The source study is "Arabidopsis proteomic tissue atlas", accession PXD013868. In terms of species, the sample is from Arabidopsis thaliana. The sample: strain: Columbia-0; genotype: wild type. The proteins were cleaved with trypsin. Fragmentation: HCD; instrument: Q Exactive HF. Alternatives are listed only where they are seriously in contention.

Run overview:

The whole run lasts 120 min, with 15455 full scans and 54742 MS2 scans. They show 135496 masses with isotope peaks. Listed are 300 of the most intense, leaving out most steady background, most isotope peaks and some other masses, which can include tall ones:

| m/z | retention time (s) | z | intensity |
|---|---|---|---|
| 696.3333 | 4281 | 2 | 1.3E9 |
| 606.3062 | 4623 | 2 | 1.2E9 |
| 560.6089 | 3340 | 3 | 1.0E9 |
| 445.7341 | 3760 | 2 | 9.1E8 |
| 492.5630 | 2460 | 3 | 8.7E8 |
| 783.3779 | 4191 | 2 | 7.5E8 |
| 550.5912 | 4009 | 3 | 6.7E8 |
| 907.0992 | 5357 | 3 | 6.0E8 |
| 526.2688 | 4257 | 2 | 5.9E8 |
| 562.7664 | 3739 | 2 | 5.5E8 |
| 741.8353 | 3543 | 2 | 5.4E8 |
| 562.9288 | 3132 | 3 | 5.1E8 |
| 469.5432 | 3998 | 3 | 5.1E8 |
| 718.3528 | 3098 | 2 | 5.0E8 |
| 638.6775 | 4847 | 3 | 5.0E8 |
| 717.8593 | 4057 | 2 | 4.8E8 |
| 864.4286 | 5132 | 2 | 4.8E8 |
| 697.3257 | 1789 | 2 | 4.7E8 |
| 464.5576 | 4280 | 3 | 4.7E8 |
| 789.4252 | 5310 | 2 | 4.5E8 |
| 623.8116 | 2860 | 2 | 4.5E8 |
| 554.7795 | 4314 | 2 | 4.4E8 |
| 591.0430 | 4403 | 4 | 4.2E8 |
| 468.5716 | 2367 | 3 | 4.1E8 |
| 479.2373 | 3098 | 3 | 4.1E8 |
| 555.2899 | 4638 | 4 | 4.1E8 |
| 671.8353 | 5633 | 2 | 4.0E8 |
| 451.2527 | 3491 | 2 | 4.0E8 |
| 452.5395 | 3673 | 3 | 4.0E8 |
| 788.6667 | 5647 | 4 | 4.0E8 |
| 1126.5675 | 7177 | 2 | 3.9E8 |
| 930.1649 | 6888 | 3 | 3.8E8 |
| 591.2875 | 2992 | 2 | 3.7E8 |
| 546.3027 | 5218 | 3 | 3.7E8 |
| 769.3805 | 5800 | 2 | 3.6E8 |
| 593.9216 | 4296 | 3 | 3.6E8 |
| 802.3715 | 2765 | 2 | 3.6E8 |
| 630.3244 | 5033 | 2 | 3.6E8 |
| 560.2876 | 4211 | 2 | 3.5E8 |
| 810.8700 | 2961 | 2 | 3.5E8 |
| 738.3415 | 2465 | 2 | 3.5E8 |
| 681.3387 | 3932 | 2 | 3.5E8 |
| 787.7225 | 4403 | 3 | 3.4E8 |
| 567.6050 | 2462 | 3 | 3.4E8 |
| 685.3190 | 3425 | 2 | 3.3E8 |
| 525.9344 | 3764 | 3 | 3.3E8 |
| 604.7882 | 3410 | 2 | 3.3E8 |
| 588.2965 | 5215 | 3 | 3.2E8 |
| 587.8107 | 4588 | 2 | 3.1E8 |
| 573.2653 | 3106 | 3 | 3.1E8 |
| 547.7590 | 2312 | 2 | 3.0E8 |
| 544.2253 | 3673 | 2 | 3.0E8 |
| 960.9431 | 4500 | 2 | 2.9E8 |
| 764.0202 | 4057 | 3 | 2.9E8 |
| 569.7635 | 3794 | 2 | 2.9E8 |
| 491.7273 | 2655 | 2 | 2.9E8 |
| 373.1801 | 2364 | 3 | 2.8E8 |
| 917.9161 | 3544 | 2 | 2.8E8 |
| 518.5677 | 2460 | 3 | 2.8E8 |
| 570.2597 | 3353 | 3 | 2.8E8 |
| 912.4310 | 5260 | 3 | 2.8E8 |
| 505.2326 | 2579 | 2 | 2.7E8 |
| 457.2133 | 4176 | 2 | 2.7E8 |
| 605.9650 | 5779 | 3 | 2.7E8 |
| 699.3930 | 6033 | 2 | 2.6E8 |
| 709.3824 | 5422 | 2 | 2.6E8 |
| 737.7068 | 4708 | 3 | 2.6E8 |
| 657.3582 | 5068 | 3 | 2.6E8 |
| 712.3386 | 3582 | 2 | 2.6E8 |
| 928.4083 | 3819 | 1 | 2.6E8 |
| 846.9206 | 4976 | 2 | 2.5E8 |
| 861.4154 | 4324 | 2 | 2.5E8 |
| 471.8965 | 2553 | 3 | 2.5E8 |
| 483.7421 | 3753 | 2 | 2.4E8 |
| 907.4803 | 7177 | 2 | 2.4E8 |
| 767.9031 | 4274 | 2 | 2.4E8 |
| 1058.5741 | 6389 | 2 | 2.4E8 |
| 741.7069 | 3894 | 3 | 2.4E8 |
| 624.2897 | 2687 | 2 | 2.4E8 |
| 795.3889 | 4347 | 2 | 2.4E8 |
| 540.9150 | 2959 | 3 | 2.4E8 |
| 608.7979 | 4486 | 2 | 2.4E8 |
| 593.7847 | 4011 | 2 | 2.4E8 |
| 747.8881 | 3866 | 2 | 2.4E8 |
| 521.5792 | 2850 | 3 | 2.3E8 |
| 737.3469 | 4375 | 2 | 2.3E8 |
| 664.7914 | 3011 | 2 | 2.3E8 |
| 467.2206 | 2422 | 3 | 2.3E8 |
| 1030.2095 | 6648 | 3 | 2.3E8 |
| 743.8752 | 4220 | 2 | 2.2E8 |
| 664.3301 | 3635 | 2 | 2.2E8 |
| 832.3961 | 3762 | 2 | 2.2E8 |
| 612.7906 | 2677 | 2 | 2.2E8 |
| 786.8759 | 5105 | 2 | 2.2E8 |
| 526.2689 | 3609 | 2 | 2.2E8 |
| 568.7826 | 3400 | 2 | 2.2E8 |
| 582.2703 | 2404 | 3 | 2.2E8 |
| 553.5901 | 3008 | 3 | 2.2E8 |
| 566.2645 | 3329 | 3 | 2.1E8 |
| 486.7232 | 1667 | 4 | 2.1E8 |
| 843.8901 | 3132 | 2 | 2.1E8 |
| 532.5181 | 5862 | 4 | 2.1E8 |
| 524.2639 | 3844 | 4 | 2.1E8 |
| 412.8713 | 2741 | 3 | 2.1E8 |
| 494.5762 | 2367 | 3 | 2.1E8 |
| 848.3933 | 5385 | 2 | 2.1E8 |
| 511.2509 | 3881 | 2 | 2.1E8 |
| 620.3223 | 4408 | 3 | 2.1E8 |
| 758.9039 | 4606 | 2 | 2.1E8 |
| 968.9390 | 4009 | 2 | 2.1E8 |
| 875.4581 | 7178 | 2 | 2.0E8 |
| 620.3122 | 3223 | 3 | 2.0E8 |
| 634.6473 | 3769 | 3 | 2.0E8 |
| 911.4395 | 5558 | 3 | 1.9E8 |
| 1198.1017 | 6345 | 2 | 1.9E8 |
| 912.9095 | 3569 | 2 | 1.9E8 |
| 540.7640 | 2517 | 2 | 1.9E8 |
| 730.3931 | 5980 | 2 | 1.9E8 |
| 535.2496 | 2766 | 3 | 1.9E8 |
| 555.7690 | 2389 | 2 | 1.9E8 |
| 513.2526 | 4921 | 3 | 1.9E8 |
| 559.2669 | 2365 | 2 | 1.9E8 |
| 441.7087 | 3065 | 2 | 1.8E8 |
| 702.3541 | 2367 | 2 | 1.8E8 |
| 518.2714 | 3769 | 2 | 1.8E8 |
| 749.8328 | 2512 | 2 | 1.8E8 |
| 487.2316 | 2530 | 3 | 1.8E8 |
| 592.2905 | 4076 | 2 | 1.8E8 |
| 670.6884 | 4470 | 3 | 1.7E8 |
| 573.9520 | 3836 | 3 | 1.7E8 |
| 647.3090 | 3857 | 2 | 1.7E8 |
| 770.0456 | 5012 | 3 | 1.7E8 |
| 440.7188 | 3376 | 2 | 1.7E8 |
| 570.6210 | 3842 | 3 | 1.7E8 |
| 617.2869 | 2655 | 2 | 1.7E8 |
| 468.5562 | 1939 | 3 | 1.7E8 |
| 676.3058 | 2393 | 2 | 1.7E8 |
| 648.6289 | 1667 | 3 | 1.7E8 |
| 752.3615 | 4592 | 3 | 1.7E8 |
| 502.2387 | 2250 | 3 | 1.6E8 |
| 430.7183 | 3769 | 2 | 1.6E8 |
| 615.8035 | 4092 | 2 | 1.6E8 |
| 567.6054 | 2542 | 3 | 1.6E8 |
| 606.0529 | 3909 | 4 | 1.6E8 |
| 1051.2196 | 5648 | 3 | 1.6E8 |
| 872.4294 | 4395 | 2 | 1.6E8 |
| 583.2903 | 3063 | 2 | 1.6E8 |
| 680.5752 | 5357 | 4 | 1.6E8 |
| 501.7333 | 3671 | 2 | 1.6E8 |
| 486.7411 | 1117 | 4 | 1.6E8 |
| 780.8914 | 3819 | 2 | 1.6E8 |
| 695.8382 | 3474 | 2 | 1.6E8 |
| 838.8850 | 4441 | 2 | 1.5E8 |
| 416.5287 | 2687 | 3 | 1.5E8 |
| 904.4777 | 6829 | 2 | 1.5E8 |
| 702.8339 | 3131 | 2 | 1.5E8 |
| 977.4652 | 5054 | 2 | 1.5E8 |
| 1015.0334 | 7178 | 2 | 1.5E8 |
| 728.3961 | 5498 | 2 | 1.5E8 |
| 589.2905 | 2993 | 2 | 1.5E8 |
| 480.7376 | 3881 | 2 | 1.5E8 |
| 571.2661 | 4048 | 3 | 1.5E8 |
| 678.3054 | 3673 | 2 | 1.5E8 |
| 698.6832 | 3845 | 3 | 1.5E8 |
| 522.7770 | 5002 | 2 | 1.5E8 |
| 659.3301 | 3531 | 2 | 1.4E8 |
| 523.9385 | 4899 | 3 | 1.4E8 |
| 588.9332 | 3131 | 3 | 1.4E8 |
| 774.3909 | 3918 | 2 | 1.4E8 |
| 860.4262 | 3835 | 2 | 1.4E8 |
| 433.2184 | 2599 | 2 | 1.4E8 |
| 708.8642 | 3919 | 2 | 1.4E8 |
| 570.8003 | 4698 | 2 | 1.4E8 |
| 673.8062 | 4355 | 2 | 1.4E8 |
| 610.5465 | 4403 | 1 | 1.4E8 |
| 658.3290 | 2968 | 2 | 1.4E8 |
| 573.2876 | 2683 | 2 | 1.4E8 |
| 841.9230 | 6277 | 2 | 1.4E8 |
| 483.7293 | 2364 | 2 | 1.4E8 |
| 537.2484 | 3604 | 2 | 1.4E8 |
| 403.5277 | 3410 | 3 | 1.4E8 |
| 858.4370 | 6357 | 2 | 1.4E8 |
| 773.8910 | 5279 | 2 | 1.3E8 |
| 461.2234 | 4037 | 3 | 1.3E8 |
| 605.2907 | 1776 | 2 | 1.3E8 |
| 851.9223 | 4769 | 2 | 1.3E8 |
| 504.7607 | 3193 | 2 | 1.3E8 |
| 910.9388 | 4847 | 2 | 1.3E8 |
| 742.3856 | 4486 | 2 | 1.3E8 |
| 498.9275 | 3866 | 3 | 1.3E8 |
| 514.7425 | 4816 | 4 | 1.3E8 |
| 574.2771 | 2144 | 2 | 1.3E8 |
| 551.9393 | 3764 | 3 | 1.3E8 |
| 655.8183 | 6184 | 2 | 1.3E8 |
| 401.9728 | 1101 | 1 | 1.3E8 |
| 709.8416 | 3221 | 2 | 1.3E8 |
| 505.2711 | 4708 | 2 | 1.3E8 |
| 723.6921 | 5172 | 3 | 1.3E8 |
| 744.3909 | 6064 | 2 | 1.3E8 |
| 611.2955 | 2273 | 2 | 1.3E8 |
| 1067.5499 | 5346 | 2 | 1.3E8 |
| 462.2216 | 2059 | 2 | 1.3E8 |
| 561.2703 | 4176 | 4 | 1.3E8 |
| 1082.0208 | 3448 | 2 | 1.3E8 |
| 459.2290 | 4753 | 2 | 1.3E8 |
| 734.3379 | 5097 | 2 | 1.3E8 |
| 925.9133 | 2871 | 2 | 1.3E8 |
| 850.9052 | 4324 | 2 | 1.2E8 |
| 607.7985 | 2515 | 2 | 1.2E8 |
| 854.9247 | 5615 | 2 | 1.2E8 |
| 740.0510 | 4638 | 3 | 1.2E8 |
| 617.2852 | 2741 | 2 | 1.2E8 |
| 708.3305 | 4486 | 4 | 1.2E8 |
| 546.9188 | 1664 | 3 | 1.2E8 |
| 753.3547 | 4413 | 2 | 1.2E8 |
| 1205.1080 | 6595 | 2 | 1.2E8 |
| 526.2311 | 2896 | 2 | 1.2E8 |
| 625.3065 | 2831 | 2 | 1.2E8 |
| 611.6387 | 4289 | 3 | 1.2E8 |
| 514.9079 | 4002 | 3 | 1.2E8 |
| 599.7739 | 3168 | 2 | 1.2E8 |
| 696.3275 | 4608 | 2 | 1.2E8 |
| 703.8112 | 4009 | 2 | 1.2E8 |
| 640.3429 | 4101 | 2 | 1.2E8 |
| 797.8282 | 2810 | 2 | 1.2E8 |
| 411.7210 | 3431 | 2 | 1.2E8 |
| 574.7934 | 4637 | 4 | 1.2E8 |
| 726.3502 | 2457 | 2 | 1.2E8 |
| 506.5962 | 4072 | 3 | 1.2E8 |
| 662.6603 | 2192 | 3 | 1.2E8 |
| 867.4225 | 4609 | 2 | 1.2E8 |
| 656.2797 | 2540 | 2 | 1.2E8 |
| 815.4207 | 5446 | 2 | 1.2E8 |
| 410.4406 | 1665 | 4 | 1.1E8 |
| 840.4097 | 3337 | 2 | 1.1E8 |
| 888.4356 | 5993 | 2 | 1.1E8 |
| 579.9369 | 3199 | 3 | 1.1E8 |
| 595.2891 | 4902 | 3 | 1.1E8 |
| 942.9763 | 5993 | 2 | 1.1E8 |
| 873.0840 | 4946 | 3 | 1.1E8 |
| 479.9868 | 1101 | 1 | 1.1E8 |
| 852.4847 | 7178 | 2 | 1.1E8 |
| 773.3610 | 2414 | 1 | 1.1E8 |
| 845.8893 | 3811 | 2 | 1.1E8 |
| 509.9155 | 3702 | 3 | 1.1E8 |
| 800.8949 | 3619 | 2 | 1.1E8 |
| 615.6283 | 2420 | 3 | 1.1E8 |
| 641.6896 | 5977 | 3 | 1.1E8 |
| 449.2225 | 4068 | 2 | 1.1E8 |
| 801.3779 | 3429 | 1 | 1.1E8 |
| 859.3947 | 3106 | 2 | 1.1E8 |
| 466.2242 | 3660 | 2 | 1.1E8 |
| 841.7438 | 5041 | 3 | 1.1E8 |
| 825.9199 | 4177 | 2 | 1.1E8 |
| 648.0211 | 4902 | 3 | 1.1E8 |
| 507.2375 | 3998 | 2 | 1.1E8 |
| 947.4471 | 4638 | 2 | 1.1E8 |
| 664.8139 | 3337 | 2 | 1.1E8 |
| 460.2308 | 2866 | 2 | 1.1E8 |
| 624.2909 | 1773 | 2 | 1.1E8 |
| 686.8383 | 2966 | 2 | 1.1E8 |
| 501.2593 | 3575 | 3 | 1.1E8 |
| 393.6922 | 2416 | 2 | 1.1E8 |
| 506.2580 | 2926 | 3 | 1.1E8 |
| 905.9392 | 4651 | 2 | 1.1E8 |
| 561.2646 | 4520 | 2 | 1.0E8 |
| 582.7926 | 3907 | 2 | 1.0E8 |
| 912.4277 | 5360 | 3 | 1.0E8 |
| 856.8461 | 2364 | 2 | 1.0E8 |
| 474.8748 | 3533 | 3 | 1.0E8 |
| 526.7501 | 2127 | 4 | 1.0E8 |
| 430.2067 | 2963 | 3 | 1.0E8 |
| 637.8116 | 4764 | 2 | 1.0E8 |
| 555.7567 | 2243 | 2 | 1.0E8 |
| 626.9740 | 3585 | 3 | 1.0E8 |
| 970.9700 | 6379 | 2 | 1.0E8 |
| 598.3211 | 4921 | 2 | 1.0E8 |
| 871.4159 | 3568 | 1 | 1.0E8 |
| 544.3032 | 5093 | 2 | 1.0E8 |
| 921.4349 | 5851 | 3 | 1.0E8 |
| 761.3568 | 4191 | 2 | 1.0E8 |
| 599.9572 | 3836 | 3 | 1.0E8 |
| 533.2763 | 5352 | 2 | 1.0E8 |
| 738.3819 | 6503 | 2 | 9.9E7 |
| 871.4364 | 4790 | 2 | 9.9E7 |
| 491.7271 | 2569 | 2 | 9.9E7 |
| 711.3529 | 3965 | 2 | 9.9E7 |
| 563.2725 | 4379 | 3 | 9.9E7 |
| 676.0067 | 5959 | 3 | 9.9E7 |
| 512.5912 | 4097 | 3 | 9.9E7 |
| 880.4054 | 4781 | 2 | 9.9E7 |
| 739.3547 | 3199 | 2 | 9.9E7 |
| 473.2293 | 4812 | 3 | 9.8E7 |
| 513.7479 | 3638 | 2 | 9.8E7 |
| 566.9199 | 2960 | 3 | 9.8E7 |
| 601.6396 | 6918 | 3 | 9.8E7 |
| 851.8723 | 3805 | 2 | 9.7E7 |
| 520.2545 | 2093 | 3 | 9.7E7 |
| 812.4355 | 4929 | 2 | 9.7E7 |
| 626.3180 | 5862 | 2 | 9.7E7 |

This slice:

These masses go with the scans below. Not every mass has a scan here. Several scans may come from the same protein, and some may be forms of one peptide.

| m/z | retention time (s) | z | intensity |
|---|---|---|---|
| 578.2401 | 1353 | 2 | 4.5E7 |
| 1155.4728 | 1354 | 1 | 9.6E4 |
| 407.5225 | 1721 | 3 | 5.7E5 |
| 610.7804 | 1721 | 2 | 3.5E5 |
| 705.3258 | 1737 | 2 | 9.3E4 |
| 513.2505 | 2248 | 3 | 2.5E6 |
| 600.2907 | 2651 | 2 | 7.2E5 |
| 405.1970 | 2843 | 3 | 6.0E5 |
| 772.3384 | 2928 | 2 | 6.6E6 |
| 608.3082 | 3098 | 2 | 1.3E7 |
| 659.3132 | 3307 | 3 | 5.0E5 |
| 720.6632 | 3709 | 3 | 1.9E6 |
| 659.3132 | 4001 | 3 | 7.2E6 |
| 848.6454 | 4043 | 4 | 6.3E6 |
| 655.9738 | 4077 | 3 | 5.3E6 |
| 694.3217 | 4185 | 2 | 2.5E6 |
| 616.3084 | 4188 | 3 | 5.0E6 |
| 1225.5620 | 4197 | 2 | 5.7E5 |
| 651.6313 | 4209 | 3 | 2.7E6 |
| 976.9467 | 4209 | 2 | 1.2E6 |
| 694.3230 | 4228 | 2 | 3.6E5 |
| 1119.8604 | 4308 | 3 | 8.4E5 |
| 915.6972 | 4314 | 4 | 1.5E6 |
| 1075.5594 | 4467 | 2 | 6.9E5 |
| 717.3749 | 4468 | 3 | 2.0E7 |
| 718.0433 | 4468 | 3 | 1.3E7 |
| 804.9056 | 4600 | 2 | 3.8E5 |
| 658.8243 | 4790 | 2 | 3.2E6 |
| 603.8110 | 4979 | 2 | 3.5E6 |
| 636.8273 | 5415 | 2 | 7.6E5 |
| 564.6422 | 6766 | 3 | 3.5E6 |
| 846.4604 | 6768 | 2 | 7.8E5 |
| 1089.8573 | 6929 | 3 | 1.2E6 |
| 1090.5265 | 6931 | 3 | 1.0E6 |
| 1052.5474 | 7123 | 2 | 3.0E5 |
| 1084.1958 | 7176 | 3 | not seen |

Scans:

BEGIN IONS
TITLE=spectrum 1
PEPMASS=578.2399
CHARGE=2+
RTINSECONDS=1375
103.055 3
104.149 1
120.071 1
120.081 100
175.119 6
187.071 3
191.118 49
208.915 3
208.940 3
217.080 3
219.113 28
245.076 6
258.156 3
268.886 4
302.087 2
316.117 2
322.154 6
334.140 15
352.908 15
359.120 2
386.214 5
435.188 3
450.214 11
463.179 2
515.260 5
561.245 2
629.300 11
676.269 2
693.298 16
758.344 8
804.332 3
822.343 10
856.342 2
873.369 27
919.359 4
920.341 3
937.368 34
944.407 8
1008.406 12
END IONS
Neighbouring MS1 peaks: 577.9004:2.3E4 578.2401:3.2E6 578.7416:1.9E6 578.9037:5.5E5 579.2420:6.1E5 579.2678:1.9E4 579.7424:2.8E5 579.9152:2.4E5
Explained peaks: y1 175.12; y2 322.15; y3 450.21; y5 693.30; y6 822.34; y7 937.37; y8 1008.41; b2 219.11; b3 334.14; b4 463.18; y2-CH4SO 258.16; y3-CH4SO 386.21; y4-CH4SO 515.26; y4-H2O 561.25; y5-CH4SO 629.30; y5-NH3 676.27; y6-CH4SO 758.34; y6-H2O 804.33; y7-CH4SO 873.37; y7-H2O 919.36; y7-NH3 920.34; y8-CH4SO 944.41; a2 191.12; a4 435.19; int(AD) 187.07; int(DE-CO) 217.08; int(DE) 245.08; int(DEN) 359.12; immonium F 120.08
Likeliest peptide: FADENEQM(+15.99)R
Certainty: 99%
From: Polyadenylate-binding protein RBP45A (RBP45A, Q9FPJ8)

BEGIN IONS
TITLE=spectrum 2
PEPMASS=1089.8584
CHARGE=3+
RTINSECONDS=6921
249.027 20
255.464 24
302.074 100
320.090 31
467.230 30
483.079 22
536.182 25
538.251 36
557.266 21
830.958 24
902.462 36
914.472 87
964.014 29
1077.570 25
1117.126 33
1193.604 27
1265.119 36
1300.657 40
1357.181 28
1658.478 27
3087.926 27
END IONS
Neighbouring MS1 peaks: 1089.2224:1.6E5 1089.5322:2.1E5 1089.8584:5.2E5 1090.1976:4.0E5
Explained peaks: y15++ 914.47; y16++ 964.01; y18++ 1077.57; y21++ 1265.12; y22++ 1300.66; y23++ 1357.18; b3 320.09; b5-H2O 536.18
Likeliest peptide: DGM(+15.99)SFLASC(+57.02)QNLVPRPWVIDDLENFQAK via the M+1 peak
Certainty: 90%
From: Damage-control phosphatase At2g17340 (At2g17340, Q949P3)

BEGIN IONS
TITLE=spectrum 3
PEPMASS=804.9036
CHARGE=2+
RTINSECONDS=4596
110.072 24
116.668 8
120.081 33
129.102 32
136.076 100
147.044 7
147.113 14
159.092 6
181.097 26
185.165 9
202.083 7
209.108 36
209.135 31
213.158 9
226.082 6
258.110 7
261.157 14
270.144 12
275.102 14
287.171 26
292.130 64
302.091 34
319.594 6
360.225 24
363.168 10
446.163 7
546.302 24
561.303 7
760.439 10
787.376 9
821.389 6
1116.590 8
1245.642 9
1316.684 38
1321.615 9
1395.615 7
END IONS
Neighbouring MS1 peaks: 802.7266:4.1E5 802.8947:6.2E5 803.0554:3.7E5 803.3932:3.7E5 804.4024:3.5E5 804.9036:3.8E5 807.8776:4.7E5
Explained peaks: y1 147.11; y2 261.16; y3 360.23; y4 546.30; y6 760.44; y9 1116.59; y10 1245.64; y11 1316.68; b2 292.13; b3 363.17; y1-H2O 129.10; b2-NH3 275.10; int(EQ) 258.11; immonium Y 136.08; immonium W 159.09
Likeliest peptide: YQAEEQVTLWVNK via the M+1 peak
Certainty: 99%
From: Transmembrane 9 superfamily member 1 (TMN1, Q940G0)

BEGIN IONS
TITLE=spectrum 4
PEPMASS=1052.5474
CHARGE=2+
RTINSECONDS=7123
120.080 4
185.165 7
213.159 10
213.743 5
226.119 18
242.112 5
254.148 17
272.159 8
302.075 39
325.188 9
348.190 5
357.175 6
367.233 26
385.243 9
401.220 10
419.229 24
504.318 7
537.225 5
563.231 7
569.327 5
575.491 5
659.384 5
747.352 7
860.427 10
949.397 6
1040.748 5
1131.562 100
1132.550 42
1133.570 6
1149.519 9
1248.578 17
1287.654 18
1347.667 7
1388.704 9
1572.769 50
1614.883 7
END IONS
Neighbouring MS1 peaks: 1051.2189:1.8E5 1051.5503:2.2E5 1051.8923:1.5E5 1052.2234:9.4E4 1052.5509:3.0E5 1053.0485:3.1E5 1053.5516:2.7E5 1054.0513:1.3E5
Explained peaks: y5 563.23; y7 747.35; y9 949.40; y11 1149.52; y12 1248.58; y13 1347.67; y15 1572.77; y16++ 860.43; b3 272.16; b4 385.24; b3-H2O 254.15; b4-H2O 367.23; int(PQV) 325.19; int(SLF) 348.19; immonium F 120.08
Likeliest peptide: AISLFPQVVSLSDAIEDDGK
Certainty: 90%
From: Damage-control phosphatase At2g17340 (At2g17340, Q949P3)

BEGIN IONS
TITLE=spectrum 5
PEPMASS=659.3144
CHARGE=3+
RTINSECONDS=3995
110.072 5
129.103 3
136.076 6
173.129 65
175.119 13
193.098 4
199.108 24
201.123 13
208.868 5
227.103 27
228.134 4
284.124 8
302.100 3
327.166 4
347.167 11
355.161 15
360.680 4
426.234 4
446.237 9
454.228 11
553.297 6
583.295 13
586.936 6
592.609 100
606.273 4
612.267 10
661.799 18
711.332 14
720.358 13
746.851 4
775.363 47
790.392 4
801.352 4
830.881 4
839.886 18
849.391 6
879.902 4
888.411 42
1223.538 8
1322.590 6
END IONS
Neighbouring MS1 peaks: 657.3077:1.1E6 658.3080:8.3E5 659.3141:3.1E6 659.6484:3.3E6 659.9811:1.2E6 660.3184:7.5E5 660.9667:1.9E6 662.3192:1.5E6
Explained peaks: y1 175.12; y3 347.17; y4 446.24; y5 583.30; y6 720.36; y6++ 360.68; y7 849.39; y10++ 612.27; y11 1322.59; y11++ 661.80; y12++ 711.33; y13++ 746.85; y14++ 775.36; y15++ 839.89; y16++ 888.41; y16+++ 592.61; b2 201.12; y15-H2O++ 830.88; y16-NH3++ 879.90; a2 173.13; int(PE-CO) 199.11; int(PE) 227.10; int(GAV) 228.13; int(PEG) 284.12; int(PEGA) 355.16; int(PEGAV) 454.23; int(PEGAVV) 553.30; immonium H 110.07
Likeliest peptide: SIPEGAVVC(+57.02)N(+0.98)VEHHVGDR
Certainty: 95%
From: Large ribosomal subunit protein uL2z (RPL8A, P46286)

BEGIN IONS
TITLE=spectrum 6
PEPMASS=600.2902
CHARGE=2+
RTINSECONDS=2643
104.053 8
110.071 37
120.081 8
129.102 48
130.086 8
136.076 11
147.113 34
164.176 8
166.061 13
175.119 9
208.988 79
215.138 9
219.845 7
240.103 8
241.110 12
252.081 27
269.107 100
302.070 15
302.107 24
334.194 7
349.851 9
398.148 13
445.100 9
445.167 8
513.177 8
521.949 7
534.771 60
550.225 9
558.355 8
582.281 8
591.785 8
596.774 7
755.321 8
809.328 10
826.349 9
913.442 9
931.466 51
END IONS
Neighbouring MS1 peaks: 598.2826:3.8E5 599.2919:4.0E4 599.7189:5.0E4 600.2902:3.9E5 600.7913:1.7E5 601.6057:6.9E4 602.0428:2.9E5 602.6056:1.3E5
Explained peaks: y1 147.11; y5 558.36; y8 931.47; y9++ 534.77; b2 269.11; b3 398.15; b4 513.18; b7 826.35; y1-H2O 129.10; y1-NH3 130.09; a2 241.11; p-NH3++ 591.79; immonium M 104.05; immonium H 110.07
Likeliest peptide: MHEDEIANLK
Certainty: 99%
From: Protein NETWORKED 4B (NET4B, Q84VY2)

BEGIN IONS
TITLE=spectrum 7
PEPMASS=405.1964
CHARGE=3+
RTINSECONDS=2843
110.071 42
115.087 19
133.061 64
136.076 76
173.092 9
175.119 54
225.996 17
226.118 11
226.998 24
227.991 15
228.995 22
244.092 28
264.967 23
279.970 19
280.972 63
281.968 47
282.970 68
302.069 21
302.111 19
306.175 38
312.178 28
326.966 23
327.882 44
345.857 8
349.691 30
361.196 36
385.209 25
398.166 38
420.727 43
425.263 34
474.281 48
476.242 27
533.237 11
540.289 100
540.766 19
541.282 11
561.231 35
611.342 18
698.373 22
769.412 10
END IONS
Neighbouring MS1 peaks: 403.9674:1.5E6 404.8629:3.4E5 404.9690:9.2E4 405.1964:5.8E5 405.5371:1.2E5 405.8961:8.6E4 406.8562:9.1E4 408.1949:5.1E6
Explained peaks: y1 175.12; y2 361.20; y3 474.28; y4 611.34; y4++ 306.18; y5 698.37; y5++ 349.69; y6 769.41; y6++ 385.21; y7++ 420.73; b2 244.09; y8-H2O++ 476.24; y9-NH3++ 540.77; immonium H 110.07
Likeliest peptide: DQEAASHLWR via the M+1 peak
Certainty: 99%
From: Meiosis-specific protein ASY2 (ASY2, F4JTJ9)

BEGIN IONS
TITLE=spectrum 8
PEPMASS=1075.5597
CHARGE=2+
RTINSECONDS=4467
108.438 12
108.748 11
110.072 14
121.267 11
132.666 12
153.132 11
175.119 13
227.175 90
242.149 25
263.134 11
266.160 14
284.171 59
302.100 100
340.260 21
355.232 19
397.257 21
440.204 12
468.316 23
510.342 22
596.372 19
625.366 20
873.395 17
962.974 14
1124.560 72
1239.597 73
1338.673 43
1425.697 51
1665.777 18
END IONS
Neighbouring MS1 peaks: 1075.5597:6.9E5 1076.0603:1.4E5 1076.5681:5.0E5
Explained peaks: y2 284.17; y3 397.26; y4 510.34; y5 625.37; y10 1124.56; y11 1239.60; y12 1338.67; y13 1425.70; b2 227.18; b3 340.26; b4 468.32; b5 596.37; y2-H2O 266.16; y15-NH3 1665.78; int(LQ) 242.15; int(LLQ) 355.23; immonium H 110.07
Likeliest peptide: LLLQQESVDGDNNVDLLHK
Certainty: 99%
From: Protein NETWORKED 4B (NET4B, Q84VY2)

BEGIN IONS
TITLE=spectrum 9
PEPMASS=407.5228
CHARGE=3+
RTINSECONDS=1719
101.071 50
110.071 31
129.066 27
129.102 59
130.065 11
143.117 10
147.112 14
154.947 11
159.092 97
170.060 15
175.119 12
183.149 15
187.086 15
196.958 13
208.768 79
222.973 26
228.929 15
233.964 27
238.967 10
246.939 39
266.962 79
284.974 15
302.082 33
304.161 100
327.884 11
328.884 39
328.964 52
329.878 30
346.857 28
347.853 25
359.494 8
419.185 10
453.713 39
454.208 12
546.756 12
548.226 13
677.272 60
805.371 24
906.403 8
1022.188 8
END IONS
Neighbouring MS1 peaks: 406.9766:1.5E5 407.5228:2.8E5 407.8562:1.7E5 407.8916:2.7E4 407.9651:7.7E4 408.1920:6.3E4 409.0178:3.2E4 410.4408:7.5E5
Explained peaks: y1 175.12; y2 304.16; y3 419.19; y4 548.23; y5 677.27; y6 805.37; y7 906.40; y7++ 453.71; y8++ 546.76; b2 129.07; a2 101.07; immonium W 159.09
Likeliest peptide: GAWTKEEDER
Certainty: 99%
From: Transcription repressor MYB4 (MYB4, Q9SZP1) (or a close relative)

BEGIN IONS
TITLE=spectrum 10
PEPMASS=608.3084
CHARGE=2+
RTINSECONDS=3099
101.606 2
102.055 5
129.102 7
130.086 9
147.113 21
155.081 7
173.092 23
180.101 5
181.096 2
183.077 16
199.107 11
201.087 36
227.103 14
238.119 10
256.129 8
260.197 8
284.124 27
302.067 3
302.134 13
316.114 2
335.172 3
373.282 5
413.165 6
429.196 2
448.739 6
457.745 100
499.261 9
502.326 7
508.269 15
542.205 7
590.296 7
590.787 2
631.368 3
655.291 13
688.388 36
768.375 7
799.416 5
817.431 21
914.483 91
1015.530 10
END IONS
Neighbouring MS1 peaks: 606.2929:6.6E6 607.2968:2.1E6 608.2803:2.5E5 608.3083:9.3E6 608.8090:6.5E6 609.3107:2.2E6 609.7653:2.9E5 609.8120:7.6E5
Explained peaks: y1 147.11; y2 260.20; y3 373.28; y4 502.33; y5 631.37; y6 688.39; y7 817.43; y8 914.48; y8++ 457.75; y9 1015.53; y9++ 508.27; b2 201.09; b3 302.13; y1-H2O 129.10; y1-NH3 130.09; y7-H2O 799.42; y8-H2O++ 448.74; y9-H2O++ 499.26; b2-H2O 183.08; b3-H2O 284.12; a1 102.06; a2 173.09; int(TP-H2O) 181.10; int(TP) 199.11; int(PE) 227.10; int(EGE) 316.11; int(PEGE) 413.17; int(GEEL) 429.20; int(PEGEEL) 655.29
Likeliest peptide: EATPEGEELIK
Certainty: 99%
From: Kinesin-like protein KIN-5C (KIN5C, P82266)

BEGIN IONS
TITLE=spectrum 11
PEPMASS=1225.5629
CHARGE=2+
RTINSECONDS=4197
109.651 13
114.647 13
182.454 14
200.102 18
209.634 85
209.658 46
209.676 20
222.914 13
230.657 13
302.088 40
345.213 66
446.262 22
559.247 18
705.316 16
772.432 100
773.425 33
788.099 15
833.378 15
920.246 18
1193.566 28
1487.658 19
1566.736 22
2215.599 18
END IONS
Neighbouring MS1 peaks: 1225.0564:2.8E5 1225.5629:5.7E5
Explained peaks: y3 345.21; y4 446.26; y8 772.43; y11 1193.57; y13 1487.66; b2 200.10; b6 705.32; b7 833.38; b5-H2O 559.25
Likeliest peptide: AQETFQQQYMEYEPTGATPTK via the M+2 peak
Certainty: 90%
From: Kinesin-like protein KIN-5C (KIN5C, P82266)

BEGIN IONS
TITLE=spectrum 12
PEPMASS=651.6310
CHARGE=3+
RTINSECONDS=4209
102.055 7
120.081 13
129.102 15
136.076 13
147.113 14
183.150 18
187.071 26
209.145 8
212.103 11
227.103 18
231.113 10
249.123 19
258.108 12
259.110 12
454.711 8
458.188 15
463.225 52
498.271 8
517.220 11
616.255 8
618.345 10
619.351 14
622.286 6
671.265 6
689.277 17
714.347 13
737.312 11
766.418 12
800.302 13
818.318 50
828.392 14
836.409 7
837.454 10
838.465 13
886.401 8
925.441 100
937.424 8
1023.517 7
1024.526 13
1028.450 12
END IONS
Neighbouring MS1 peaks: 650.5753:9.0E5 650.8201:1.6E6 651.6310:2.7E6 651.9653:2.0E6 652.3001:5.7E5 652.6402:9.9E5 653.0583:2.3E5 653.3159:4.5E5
Explained peaks: y1 147.11; y4 498.27; y6 714.35; y7 828.39; y8 925.44; y8++ 463.23; b5 517.22; b7 689.28; b8 818.32; b9++ 458.19; b10 1028.45; y1-H2O 129.10; y8-NH3++ 454.71; b7-H2O 671.27; b8-H2O 800.30; int(GE) 187.07; int(PN) 212.10; int(EP) 227.10; immonium E 102.06; immonium F 120.08
Likeliest peptide: DSKGEGDEPIPNSEGFFK
Certainty: 99%
From: Phosphatidylinositol 4-kinase beta 1 (PI4KB1, Q9FMJ0)

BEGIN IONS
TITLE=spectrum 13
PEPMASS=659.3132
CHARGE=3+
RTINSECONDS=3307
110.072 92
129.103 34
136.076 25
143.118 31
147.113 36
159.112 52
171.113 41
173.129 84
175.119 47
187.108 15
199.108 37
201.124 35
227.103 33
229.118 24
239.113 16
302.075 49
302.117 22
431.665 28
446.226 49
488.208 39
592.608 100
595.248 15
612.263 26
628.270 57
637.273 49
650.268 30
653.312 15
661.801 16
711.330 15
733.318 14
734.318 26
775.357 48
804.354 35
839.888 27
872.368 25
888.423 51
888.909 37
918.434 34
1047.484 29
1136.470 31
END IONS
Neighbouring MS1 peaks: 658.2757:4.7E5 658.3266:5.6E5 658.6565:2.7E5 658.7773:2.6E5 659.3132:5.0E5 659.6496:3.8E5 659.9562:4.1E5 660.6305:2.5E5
The same precursor as scan 5, but 11 min earlier. Recurring here: that scan's y1, y10++, y11++, y12++, y14++, y15++, y16++ and y16+++.
Explained peaks: y1 175.12; y10++ 612.26; y11++ 661.80; y12++ 711.33; y14++ 775.36; y15++ 839.89; y16++ 888.42; y16+++ 592.61; b2 201.12; a2 173.13; p-H2O+++ 653.31; immonium H 110.07
Likeliest peptide: SIPEGAVVC(+57.02)N(+0.98)VEHHVGDR
Certainty: 80%
Could also be: another sequence or form, 20%
From: Large ribosomal subunit protein uL2z (RPL8A, P46286), if the peptide is right

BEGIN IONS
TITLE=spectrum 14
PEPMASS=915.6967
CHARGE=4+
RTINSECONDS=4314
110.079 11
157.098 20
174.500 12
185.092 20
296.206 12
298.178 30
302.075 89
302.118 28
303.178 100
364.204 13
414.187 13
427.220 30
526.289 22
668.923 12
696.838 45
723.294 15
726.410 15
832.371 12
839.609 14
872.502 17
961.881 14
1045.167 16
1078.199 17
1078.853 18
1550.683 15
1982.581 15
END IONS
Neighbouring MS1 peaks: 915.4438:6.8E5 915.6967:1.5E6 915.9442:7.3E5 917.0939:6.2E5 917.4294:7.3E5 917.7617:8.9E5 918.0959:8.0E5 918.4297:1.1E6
Explained peaks: y2 303.18; b2 185.09; b3 298.18; b4 427.22; b5 526.29; a2 157.10
Likeliest peptide: SPLEVSSEGLSTEPDNKDVESIESTSPKPSLDQR via the M+2 peak
Certainty: 55%
Could also be: another sequence or form, 45%
From: Protein SCAR2 (SCAR2, Q5XPJ9), if the peptide is right

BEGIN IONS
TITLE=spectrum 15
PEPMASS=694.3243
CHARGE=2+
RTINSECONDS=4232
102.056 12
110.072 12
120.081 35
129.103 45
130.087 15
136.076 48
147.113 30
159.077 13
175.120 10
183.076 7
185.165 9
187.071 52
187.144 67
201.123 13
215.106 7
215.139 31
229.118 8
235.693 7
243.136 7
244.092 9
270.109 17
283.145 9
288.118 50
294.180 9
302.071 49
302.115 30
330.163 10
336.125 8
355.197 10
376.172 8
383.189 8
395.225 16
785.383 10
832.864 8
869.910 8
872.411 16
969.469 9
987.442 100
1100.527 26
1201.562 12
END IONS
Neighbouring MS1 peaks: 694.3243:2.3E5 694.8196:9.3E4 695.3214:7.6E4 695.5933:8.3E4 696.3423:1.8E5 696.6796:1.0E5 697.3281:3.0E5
Explained peaks: y1 147.11; y2 294.18; y3 395.23; y6 785.38; y7 872.41; y8 987.44; y9 1100.53; y10 1201.56; b2 187.07; b3 288.12; y1-H2O 129.10; y1-NH3 130.09; b3-H2O 270.11; b4-H2O 383.19; a2 159.08; int(TL-CO) 187.14; int(LN(+0.98)-CO) 201.12; int(TL) 215.14; int(LN(+0.98)) 229.12; int(DQ) 244.09; int(TLN(+0.98)) 330.16; immonium E 102.06; immonium F 120.08
Likeliest peptide: GETLN(+0.98)SDQFTFK
Certainty: 99%
From: Meiosis-specific protein ASY2 (ASY2, F4JTJ9)

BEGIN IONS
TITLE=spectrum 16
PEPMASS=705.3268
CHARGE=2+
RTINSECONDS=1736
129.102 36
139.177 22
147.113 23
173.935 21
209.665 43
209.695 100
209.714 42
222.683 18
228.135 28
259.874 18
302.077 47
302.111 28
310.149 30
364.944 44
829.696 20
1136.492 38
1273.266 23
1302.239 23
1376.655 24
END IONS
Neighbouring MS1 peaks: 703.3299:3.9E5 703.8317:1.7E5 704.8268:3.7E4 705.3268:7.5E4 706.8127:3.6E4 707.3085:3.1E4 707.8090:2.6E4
Explained peaks: nothing assigned
Likeliest peptide: not identified

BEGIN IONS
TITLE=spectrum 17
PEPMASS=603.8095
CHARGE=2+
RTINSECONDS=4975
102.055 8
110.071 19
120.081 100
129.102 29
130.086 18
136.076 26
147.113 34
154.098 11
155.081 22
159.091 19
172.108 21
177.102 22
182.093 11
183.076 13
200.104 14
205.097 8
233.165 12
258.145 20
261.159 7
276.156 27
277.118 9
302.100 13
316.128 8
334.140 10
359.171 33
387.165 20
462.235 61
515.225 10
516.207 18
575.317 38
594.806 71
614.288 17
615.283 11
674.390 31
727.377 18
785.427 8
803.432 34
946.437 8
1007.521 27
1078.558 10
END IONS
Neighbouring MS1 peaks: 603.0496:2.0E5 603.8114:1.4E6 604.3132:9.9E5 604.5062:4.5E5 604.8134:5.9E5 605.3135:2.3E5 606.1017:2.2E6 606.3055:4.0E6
Explained peaks: y1 147.11; y2 276.16; y3 462.24; y4 575.32; y5 674.39; y6 803.43; y8 1007.52; y9 1078.56; b2 200.10; y1-H2O 129.10; y1-NH3 130.09; y2-H2O 258.15; y6-H2O 785.43; b2-H2O 182.09; b2-NH3 183.08; b4-NH3 387.17; b5-H2O 515.23; b5-NH3 516.21; b6-H2O 614.29; b6-NH3 615.28; b7-H2O 727.38; a2 172.11; p-H2O++ 594.81; int(GF-CO) 177.10; int(GF) 205.10; int(FE) 277.12; int(WE) 316.13; int(GFE) 334.14; immonium E 102.06; immonium F 120.08; immonium W 159.09
Likeliest peptide: QAGFEVIWEK
Certainty: 99%
From: Cycloartenol-C-24-methyltransferase (SMT1, Q9LM02)

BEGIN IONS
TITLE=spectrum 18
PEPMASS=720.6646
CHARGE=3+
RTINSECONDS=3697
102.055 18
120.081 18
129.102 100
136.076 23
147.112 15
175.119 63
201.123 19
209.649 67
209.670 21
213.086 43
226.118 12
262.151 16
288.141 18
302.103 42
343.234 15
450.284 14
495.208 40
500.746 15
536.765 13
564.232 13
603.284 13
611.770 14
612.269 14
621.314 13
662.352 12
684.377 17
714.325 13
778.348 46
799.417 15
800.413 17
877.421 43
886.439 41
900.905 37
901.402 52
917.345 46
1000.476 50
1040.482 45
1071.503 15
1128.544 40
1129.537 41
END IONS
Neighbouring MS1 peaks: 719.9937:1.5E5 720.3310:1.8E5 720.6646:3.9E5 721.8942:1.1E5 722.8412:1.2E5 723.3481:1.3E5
Explained peaks: y1 175.12; y3 450.28; y5 684.38; y6 799.42; y7 886.44; y8 1000.48; y8++ 500.75; y9 1071.50; y10 1128.54; y11++ 621.31; y16++ 900.91; b8 917.35; p-NH3+++ 714.33; immonium E 102.06; immonium F 120.08; y6 isotope 800.41; y16++ isotope 901.40
Likeliest peptide: DNKGDEEELGANSDSFFKR via the M+2 peak
Certainty: 99%
From: Phosphatidylinositol 4-kinase beta 1 (PI4KB1, Q9FMJ0)

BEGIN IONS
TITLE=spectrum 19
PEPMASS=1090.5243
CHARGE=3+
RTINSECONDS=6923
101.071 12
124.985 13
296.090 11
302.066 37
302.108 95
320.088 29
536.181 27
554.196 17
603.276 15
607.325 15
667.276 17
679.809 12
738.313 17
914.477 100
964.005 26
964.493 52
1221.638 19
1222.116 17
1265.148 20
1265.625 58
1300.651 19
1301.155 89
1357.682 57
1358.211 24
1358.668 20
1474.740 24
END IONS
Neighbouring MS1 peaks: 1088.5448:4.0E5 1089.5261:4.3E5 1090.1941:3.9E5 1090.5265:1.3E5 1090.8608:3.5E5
Explained peaks: y5 607.33; y15++ 914.48; y16++ 964.01; y20++ 1222.12; y21++ 1265.63; y22++ 1301.16; y23++ 1357.68; y25++ 1474.74; b3 320.09; b5 554.20; b6 667.28; b7 738.31; b5-H2O 536.18; b6-CH4SO 603.28; immonium Q 101.07
Likeliest peptide: DGM(+15.99)SFLASC(+57.02)QN(+0.98)LVPRPWVIDDLENFQAK via the M+2 peak
Certainty: 70%
Could also be: DGM(+15.99)SFLASC(+57.02)Q(+0.98)NLVPRPWVIDDLENFQAK via the M+2 peak, 20%
From: Damage-control phosphatase At2g17340 (At2g17340, Q949P3)

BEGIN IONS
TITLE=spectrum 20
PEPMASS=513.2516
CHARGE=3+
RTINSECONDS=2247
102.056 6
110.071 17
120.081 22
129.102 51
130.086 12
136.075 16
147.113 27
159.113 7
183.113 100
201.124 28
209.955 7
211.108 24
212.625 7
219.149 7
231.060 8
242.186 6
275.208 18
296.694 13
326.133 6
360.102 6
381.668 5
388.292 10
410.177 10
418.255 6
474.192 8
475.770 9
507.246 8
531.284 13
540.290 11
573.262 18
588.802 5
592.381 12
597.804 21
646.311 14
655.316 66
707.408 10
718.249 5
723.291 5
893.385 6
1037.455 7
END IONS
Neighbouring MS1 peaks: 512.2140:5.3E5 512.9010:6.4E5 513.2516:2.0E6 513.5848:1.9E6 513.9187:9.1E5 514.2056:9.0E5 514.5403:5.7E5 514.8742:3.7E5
Explained peaks: y1 147.11; y2 275.21; y3 388.29; y5 592.38; y5++ 296.69; y6 707.41; y7++ 418.26; y8++ 475.77; y9++ 540.29; y10++ 597.80; y11++ 655.32; y1-H2O 129.10; y1-NH3 130.09; y9-H2O++ 531.28; y10-H2O++ 588.80; y11-H2O++ 646.31; b2-H2O 211.11; b3-H2O 326.13; a1 102.06; a2 201.12; p-H2O+++ 507.25; int(DD) 231.06; int(LK) 242.19; int(DDE) 360.10; immonium F 120.08
Likeliest peptide: EVDDEDKDGFLKK
Certainty: 99%
From: Phosphatidylinositol 4-kinase beta 1 (PI4KB1, Q9FMJ0)

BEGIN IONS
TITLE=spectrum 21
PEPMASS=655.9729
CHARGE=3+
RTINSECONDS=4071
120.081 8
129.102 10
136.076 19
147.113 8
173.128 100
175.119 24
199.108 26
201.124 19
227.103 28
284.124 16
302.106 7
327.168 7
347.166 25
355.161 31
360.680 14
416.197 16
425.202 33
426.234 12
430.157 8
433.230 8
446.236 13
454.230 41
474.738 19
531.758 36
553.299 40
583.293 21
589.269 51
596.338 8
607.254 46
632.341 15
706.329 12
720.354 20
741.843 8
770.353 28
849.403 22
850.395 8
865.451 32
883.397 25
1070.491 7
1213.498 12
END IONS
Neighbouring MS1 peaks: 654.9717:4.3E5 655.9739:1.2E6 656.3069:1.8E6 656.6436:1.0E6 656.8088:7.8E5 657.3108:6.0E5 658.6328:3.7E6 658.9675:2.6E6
Compared with scan 5, this peptide measures about 10.02 Da lighter. The peaks in common include that scan's b2, y1, y3, y4, y5, y6, y6++ and y7. Shifted by that mass, divided by the ion's charge: that scan's y10++ to 607.25, y12++ to 706.33, y13++ to 741.84, y14++ to 770.35, y16++ to 883.40.
Explained peaks: y1 175.12; y3 347.17; y4 446.24; y5 583.29; y6 720.35; y6++ 360.68; y7 849.40; y7++ 425.20; y8++ 474.74; y9++ 531.76; y10 1213.50; y10++ 607.25; y12++ 706.33; y13++ 741.84; y14++ 770.35; y16++ 883.40; y16+++ 589.27; b2 201.12; y7-H2O++ 416.20; a2 173.13; int(PE-CO) 199.11; int(PE) 227.10; int(PEG) 284.12; int(PEGA) 355.16; int(PEGAV) 454.23; int(PEGAVV) 553.30
Likeliest peptide: SIPEGAVVC(+47.98)NVEHHVGDR
Certainty: 90%
From: Large ribosomal subunit protein uL2z (RPL8A, P46286)

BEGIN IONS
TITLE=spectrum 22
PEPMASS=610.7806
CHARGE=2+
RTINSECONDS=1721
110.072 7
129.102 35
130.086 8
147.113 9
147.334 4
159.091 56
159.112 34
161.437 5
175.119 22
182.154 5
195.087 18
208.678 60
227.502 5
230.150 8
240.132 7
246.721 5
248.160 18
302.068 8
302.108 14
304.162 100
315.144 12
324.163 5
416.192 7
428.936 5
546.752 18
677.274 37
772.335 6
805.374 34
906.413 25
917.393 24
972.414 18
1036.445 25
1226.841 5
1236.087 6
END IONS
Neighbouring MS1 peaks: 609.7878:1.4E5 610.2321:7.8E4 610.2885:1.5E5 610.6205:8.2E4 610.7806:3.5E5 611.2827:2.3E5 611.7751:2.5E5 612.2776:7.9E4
Same neutral mass as scan 9, in a different charge state and at about the same time. Recurring here: that scan's y1, y2, y5, y6, y7 and y8++.
Explained peaks: y1 175.12; y2 304.16; y5 677.27; y6 805.37; y7 906.41; y8++ 546.75; b3 315.14; b4 416.19; b8 917.39; int(TK) 230.15; immonium W 159.09
Likeliest peptide: GAWTKEEDER
Certainty: 99%
From: Transcription repressor MYB4 (MYB4, Q9SZP1) (or a close relative)

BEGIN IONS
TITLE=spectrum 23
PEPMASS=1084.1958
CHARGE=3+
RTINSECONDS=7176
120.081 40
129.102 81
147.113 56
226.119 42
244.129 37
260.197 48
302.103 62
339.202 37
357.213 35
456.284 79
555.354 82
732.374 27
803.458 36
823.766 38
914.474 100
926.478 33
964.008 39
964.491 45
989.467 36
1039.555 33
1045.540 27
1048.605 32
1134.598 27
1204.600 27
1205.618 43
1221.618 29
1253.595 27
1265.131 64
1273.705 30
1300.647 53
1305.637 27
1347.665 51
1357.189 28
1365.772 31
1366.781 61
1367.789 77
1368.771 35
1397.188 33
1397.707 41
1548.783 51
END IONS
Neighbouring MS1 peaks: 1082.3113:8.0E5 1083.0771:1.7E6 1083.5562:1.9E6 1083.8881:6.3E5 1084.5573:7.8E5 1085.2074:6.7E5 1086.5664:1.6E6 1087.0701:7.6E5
Explained peaks: y1 147.11; y15++ 914.47; y16++ 964.01; y20++ 1221.62; y21++ 1265.13; y22++ 1300.65; y23++ 1357.19; y1-H2O 129.10; immonium F 120.08
Likeliest peptide: DGMSFLASC(+57.02)QNLVPRPWVIDDLENFQAK
Certainty: 90%
From: Damage-control phosphatase At2g17340 (At2g17340, Q949P3)

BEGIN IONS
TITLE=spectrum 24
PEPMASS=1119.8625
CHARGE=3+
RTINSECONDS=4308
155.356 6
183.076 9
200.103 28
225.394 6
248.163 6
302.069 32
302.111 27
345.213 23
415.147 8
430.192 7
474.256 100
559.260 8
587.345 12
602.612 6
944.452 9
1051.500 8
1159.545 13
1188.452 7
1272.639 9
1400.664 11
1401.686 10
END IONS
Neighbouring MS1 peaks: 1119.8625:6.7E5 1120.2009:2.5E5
Explained peaks: y2 248.16; y3 345.21; y5 587.35; y19++ 1051.50; b2 200.10; b4 430.19; b2-NH3 183.08; b5-H2O 559.26
Likeliest peptide: AQETFQQQYMEYEPTGATPTKNEPEIPTK via the M+1 peak
Certainty: 55%
Could also be: another sequence or form, 45%
From: Kinesin-like protein KIN-5C (KIN5C, P82266), if the peptide is right

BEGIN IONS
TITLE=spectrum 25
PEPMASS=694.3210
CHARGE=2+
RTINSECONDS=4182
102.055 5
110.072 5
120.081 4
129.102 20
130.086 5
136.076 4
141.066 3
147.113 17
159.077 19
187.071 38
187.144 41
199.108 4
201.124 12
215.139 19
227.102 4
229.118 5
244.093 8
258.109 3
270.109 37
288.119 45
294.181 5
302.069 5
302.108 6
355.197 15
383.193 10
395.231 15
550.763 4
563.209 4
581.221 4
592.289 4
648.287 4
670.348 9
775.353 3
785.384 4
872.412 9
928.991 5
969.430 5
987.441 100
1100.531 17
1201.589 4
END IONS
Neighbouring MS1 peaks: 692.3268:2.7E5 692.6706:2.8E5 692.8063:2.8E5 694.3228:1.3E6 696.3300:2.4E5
Same precursor as scan 15. Shared peaks include scan 15's b3, y1, y2, y3, y6, y7, y8 and y9.
Explained peaks: y1 147.11; y2 294.18; y3 395.23; y5 670.35; y6 785.38; y7 872.41; y8 987.44; y9 1100.53; y9++ 550.76; y10 1201.59; b2 187.07; b3 288.12; y1-H2O 129.10; y1-NH3 130.09; y8-H2O 969.43; y10-H2O++ 592.29; b3-H2O 270.11; b4-H2O 383.19; a2 159.08; int(TL-CO) 187.14; int(LN(+0.98)-CO) 201.12; int(TL) 215.14; int(LN(+0.98)) 229.12; int(DQ) 244.09; immonium E 102.06; immonium F 120.08
Likeliest peptide: GETLN(+0.98)SDQFTFK
Certainty: 99%
From: Meiosis-specific protein ASY2 (ASY2, F4JTJ9)

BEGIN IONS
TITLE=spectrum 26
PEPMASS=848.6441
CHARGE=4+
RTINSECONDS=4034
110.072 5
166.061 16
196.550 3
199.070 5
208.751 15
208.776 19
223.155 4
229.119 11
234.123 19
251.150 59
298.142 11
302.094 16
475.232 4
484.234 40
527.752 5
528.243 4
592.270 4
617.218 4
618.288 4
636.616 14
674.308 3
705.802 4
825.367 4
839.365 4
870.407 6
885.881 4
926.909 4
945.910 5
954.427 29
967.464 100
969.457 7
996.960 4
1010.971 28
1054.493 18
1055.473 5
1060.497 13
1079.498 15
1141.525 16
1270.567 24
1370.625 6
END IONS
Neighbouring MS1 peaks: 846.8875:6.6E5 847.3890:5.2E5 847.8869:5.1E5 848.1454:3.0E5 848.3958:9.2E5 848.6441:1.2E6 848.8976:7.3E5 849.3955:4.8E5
Explained peaks: y7 870.41; y8 967.46; y8++ 484.23; y9 1054.49; y9++ 527.75; y10 1141.53; y11 1270.57; b2 251.15; b5 592.27; b15++ 825.37; b18++ 954.43; b18+++ 636.62; b19++ 1010.97; b19+++ 674.31; b20++ 1060.50; y8-H2O++ 475.23; b18-NH3++ 945.91; a2 223.16; int(VE) 229.12; immonium H 110.07
Likeliest peptide: IHPEDAKPTSENENSSNGLVESSPGTENFFR via the M+2 peak
Certainty: 90%
From: Phosphatidylinositol 4-kinase beta 1 (PI4KB1, Q9FMJ0)

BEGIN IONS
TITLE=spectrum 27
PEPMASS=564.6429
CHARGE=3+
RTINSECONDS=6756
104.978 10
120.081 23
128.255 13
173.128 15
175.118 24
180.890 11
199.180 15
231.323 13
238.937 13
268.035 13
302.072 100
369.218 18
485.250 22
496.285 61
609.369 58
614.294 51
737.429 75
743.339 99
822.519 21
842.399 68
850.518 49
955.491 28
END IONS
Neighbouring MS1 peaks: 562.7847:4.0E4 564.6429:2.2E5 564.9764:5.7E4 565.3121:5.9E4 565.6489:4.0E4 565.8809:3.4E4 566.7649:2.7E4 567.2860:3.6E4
Explained peaks: y1 175.12; y3 485.25; y4 614.29; y5 743.34; y6 842.40; y7 955.49; b4 496.29; b5 609.37; b6 737.43; b6++ 369.22; b7 850.52; a7 822.52; immonium F 120.08
Likeliest peptide: RPELIQLVEEFYR
Certainty: 99%
From: Protein NETWORKED 4B (NET4B, Q84VY2)

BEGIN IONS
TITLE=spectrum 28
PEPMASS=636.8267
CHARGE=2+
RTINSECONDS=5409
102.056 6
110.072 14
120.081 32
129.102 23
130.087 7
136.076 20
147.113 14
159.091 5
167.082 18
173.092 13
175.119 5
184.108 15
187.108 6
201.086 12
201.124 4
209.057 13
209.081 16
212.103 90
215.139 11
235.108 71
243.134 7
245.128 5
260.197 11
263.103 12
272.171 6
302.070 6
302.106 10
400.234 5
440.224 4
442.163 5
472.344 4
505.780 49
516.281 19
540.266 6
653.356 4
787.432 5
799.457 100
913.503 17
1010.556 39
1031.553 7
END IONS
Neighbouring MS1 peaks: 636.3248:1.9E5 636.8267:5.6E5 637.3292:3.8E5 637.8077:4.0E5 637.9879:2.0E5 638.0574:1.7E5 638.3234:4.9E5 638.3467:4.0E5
Explained peaks: y1 147.11; y2 260.20; y4 472.34; y7 799.46; y7++ 400.23; y8 913.50; y9 1010.56; y9++ 505.78; b2 263.10; y1-H2O 129.10; y1-NH3 130.09; a2 235.11; int(PN-CO) 184.11; int(PN) 212.10; int(FP) 245.13; int(PDDLV) 540.27; int(PDDLVL) 653.36; immonium F 120.08
Likeliest peptide: DFPNPDDLVLK
Certainty: 99%
From: Meiosis-specific protein ASY2 (ASY2, F4JTJ9)

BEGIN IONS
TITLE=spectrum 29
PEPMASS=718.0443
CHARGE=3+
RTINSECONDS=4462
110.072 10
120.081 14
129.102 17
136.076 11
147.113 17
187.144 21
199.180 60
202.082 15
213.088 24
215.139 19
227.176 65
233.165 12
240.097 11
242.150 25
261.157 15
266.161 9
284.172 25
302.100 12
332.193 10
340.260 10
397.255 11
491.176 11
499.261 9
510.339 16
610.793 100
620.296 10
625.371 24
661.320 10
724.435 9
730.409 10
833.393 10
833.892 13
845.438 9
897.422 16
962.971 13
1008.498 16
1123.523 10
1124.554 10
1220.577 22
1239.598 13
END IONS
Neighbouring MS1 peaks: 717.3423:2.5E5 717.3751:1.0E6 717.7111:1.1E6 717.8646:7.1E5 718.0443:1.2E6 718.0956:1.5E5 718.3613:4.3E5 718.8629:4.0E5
Explained peaks: y1 147.11; y2 284.17; y3 397.26; y4 510.34; y5 625.37; y6 724.44; y11 1239.60; y11++ 620.30; b2 227.18; b3 340.26; y1-H2O 129.10; y2-H2O 266.16; y12-NH3++ 661.32; y15-NH3++ 833.39; y16-NH3++ 897.42; a2 199.18; int(LQ) 242.15; immonium H 110.07; y15-NH3++ isotope 833.89
Likeliest peptide: LLLQQESVDGDNNVDLLHK via the M+2 peak
Certainty: 95%
From: Protein NETWORKED 4B (NET4B, Q84VY2)

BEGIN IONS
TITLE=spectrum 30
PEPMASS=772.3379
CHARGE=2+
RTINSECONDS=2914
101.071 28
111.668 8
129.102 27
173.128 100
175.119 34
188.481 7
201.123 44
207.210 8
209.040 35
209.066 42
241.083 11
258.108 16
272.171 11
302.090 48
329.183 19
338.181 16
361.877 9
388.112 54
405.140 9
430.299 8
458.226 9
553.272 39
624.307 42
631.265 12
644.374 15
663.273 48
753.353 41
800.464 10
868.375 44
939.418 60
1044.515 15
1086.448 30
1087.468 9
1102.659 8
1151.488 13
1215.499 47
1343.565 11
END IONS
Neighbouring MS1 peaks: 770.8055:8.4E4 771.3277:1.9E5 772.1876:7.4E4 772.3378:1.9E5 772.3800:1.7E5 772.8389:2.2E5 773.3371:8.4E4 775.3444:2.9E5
Explained peaks: y1 175.12; y2 338.18; y4 553.27; y5 624.31; y6 753.35; y7 868.38; y8 939.42; y9 1086.45; y10 1215.50; y11 1343.57; b2 201.12; b3 329.18; b4 458.23; y10-CH4SO 1151.49; y11-H2O++ 663.27; a2 173.13; int(QE) 258.11; immonium Q 101.07
Likeliest peptide: SIQEM(+15.99)ADEASQYR
Certainty: 99%
From: Bifunctional bis(5'-adenosyl)-triphosphatase/adenylylsulfatase FHIT (FHIT, F4KEV7)

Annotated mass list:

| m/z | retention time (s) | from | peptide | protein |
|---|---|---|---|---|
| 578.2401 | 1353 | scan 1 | FADENEQM(+15.99)R | RBP45A |
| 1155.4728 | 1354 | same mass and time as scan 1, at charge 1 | FADENEQM(+15.99)R | RBP45A |
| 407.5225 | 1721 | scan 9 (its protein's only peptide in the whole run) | GAWTKEEDER | MYB4 (or a close relative) (rests on one peptide) |
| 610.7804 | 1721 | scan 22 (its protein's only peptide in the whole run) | GAWTKEEDER | MYB4 (or a close relative) (rests on one peptide) |
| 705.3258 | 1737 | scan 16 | unknown | - |
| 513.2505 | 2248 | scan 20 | EVDDEDKDGFLKK | PI4KB1 |
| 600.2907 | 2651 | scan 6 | MHEDEIANLK | NET4B |
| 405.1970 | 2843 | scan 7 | DQEAASHLWR via the M+1 peak | ASY2 |
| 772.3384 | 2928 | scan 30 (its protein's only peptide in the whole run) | SIQEM(+15.99)ADEASQYR | FHIT (rests on one peptide) |
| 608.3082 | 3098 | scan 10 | EATPEGEELIK | KIN5C |
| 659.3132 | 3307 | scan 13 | SIPEGAVVC(+57.02)N(+0.98)VEHHVGDR (uncertain) | RPL8A, if the peptide is right |
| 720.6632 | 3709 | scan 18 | DNKGDEEELGANSDSFFKR via the M+2 peak | PI4KB1 |
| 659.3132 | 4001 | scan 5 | SIPEGAVVC(+57.02)N(+0.98)VEHHVGDR | RPL8A |
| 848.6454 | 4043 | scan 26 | IHPEDAKPTSENENSSNGLVESSPGTENFFR via the M+2 peak | PI4KB1 |
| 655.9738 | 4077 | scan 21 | SIPEGAVVC(+47.98)NVEHHVGDR | RPL8A |
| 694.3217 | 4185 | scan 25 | GETLN(+0.98)SDQFTFK | ASY2 |
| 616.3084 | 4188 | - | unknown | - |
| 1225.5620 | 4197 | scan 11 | AQETFQQQYMEYEPTGATPTK via the M+2 peak | KIN5C |
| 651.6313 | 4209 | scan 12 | DSKGEGDEPIPNSEGFFK | PI4KB1 |
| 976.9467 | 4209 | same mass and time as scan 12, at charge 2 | DSKGEGDEPIPNSEGFFK | PI4KB1 |
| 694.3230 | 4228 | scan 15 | GETLN(+0.98)SDQFTFK | ASY2 |
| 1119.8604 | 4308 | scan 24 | AQETFQQQYMEYEPTGATPTKNEPEIPTK via the M+1 peak (uncertain) | KIN5C, if the peptide is right |
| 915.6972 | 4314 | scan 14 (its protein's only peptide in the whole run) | SPLEVSSEGLSTEPDNKDVESIESTSPKPSLDQR via the M+2 peak (uncertain) | SCAR2, if the peptide is right (rests on one peptide) |
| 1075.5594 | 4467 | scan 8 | LLLQQESVDGDNNVDLLHK | NET4B |
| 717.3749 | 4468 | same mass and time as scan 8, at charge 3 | LLLQQESVDGDNNVDLLHK | NET4B |
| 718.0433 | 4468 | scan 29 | LLLQQESVDGDNNVDLLHK via the M+2 peak | NET4B |
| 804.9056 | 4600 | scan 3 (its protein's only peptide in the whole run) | YQAEEQVTLWVNK via the M+1 peak | TMN1 (rests on one peptide) |
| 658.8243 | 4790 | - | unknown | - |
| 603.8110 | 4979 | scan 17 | QAGFEVIWEK | SMT1 |
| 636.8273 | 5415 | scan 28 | DFPNPDDLVLK | ASY2 |
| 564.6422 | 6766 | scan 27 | RPELIQLVEEFYR | NET4B |
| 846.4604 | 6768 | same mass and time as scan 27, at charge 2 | RPELIQLVEEFYR | NET4B |
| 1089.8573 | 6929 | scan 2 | DGM(+15.99)SFLASC(+57.02)QNLVPRPWVIDDLENFQAK via the M+1 peak | At2g17340 |
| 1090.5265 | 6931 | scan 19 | DGM(+15.99)SFLASC(+57.02)QN(+0.98)LVPRPWVIDDLENFQAK via the M+2 peak (uncertain) | At2g17340 |
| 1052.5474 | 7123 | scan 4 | AISLFPQVVSLSDAIEDDGK | At2g17340 |
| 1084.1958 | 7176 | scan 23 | DGMSFLASC(+57.02)QNLVPRPWVIDDLENFQAK | At2g17340 |

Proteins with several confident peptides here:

- Scans 2, 4, 19 and 23: 2 peptides of Damage-control phosphatase At2g17340 (At2g17340, Q949P3). These scans cover residues 131-150 and 179-206 of its 367 residues.
- Scans 6, 8, 27 and 29: 3 peptides of Protein NETWORKED 4B (NET4B, Q84VY2). These scans cover residues 73-85, 180-198 and 215-224 of its 517 residues.
- Scans 7, 15, 25 and 28: 3 peptides of Meiosis-specific protein ASY2 (ASY2, F4JTJ9). These scans cover residues 1097-1108, 1118-1127 and 1136-1146 of its 1399 residues.
- Scans 10 and 11: 2 peptides of Kinesin-like protein KIN-5C (KIN5C, P82266). These scans cover residues 247-257 and 935-955 of its 1009 residues. Scan 24 may belong here too.
- Scans 12, 18, 20 and 26: 4 peptides of Phosphatidylinositol 4-kinase beta 1 (PI4KB1, Q9FMJ0). These scans cover residues 256-273, 321-339, 376-388 and 466-496 of its 1121 residues.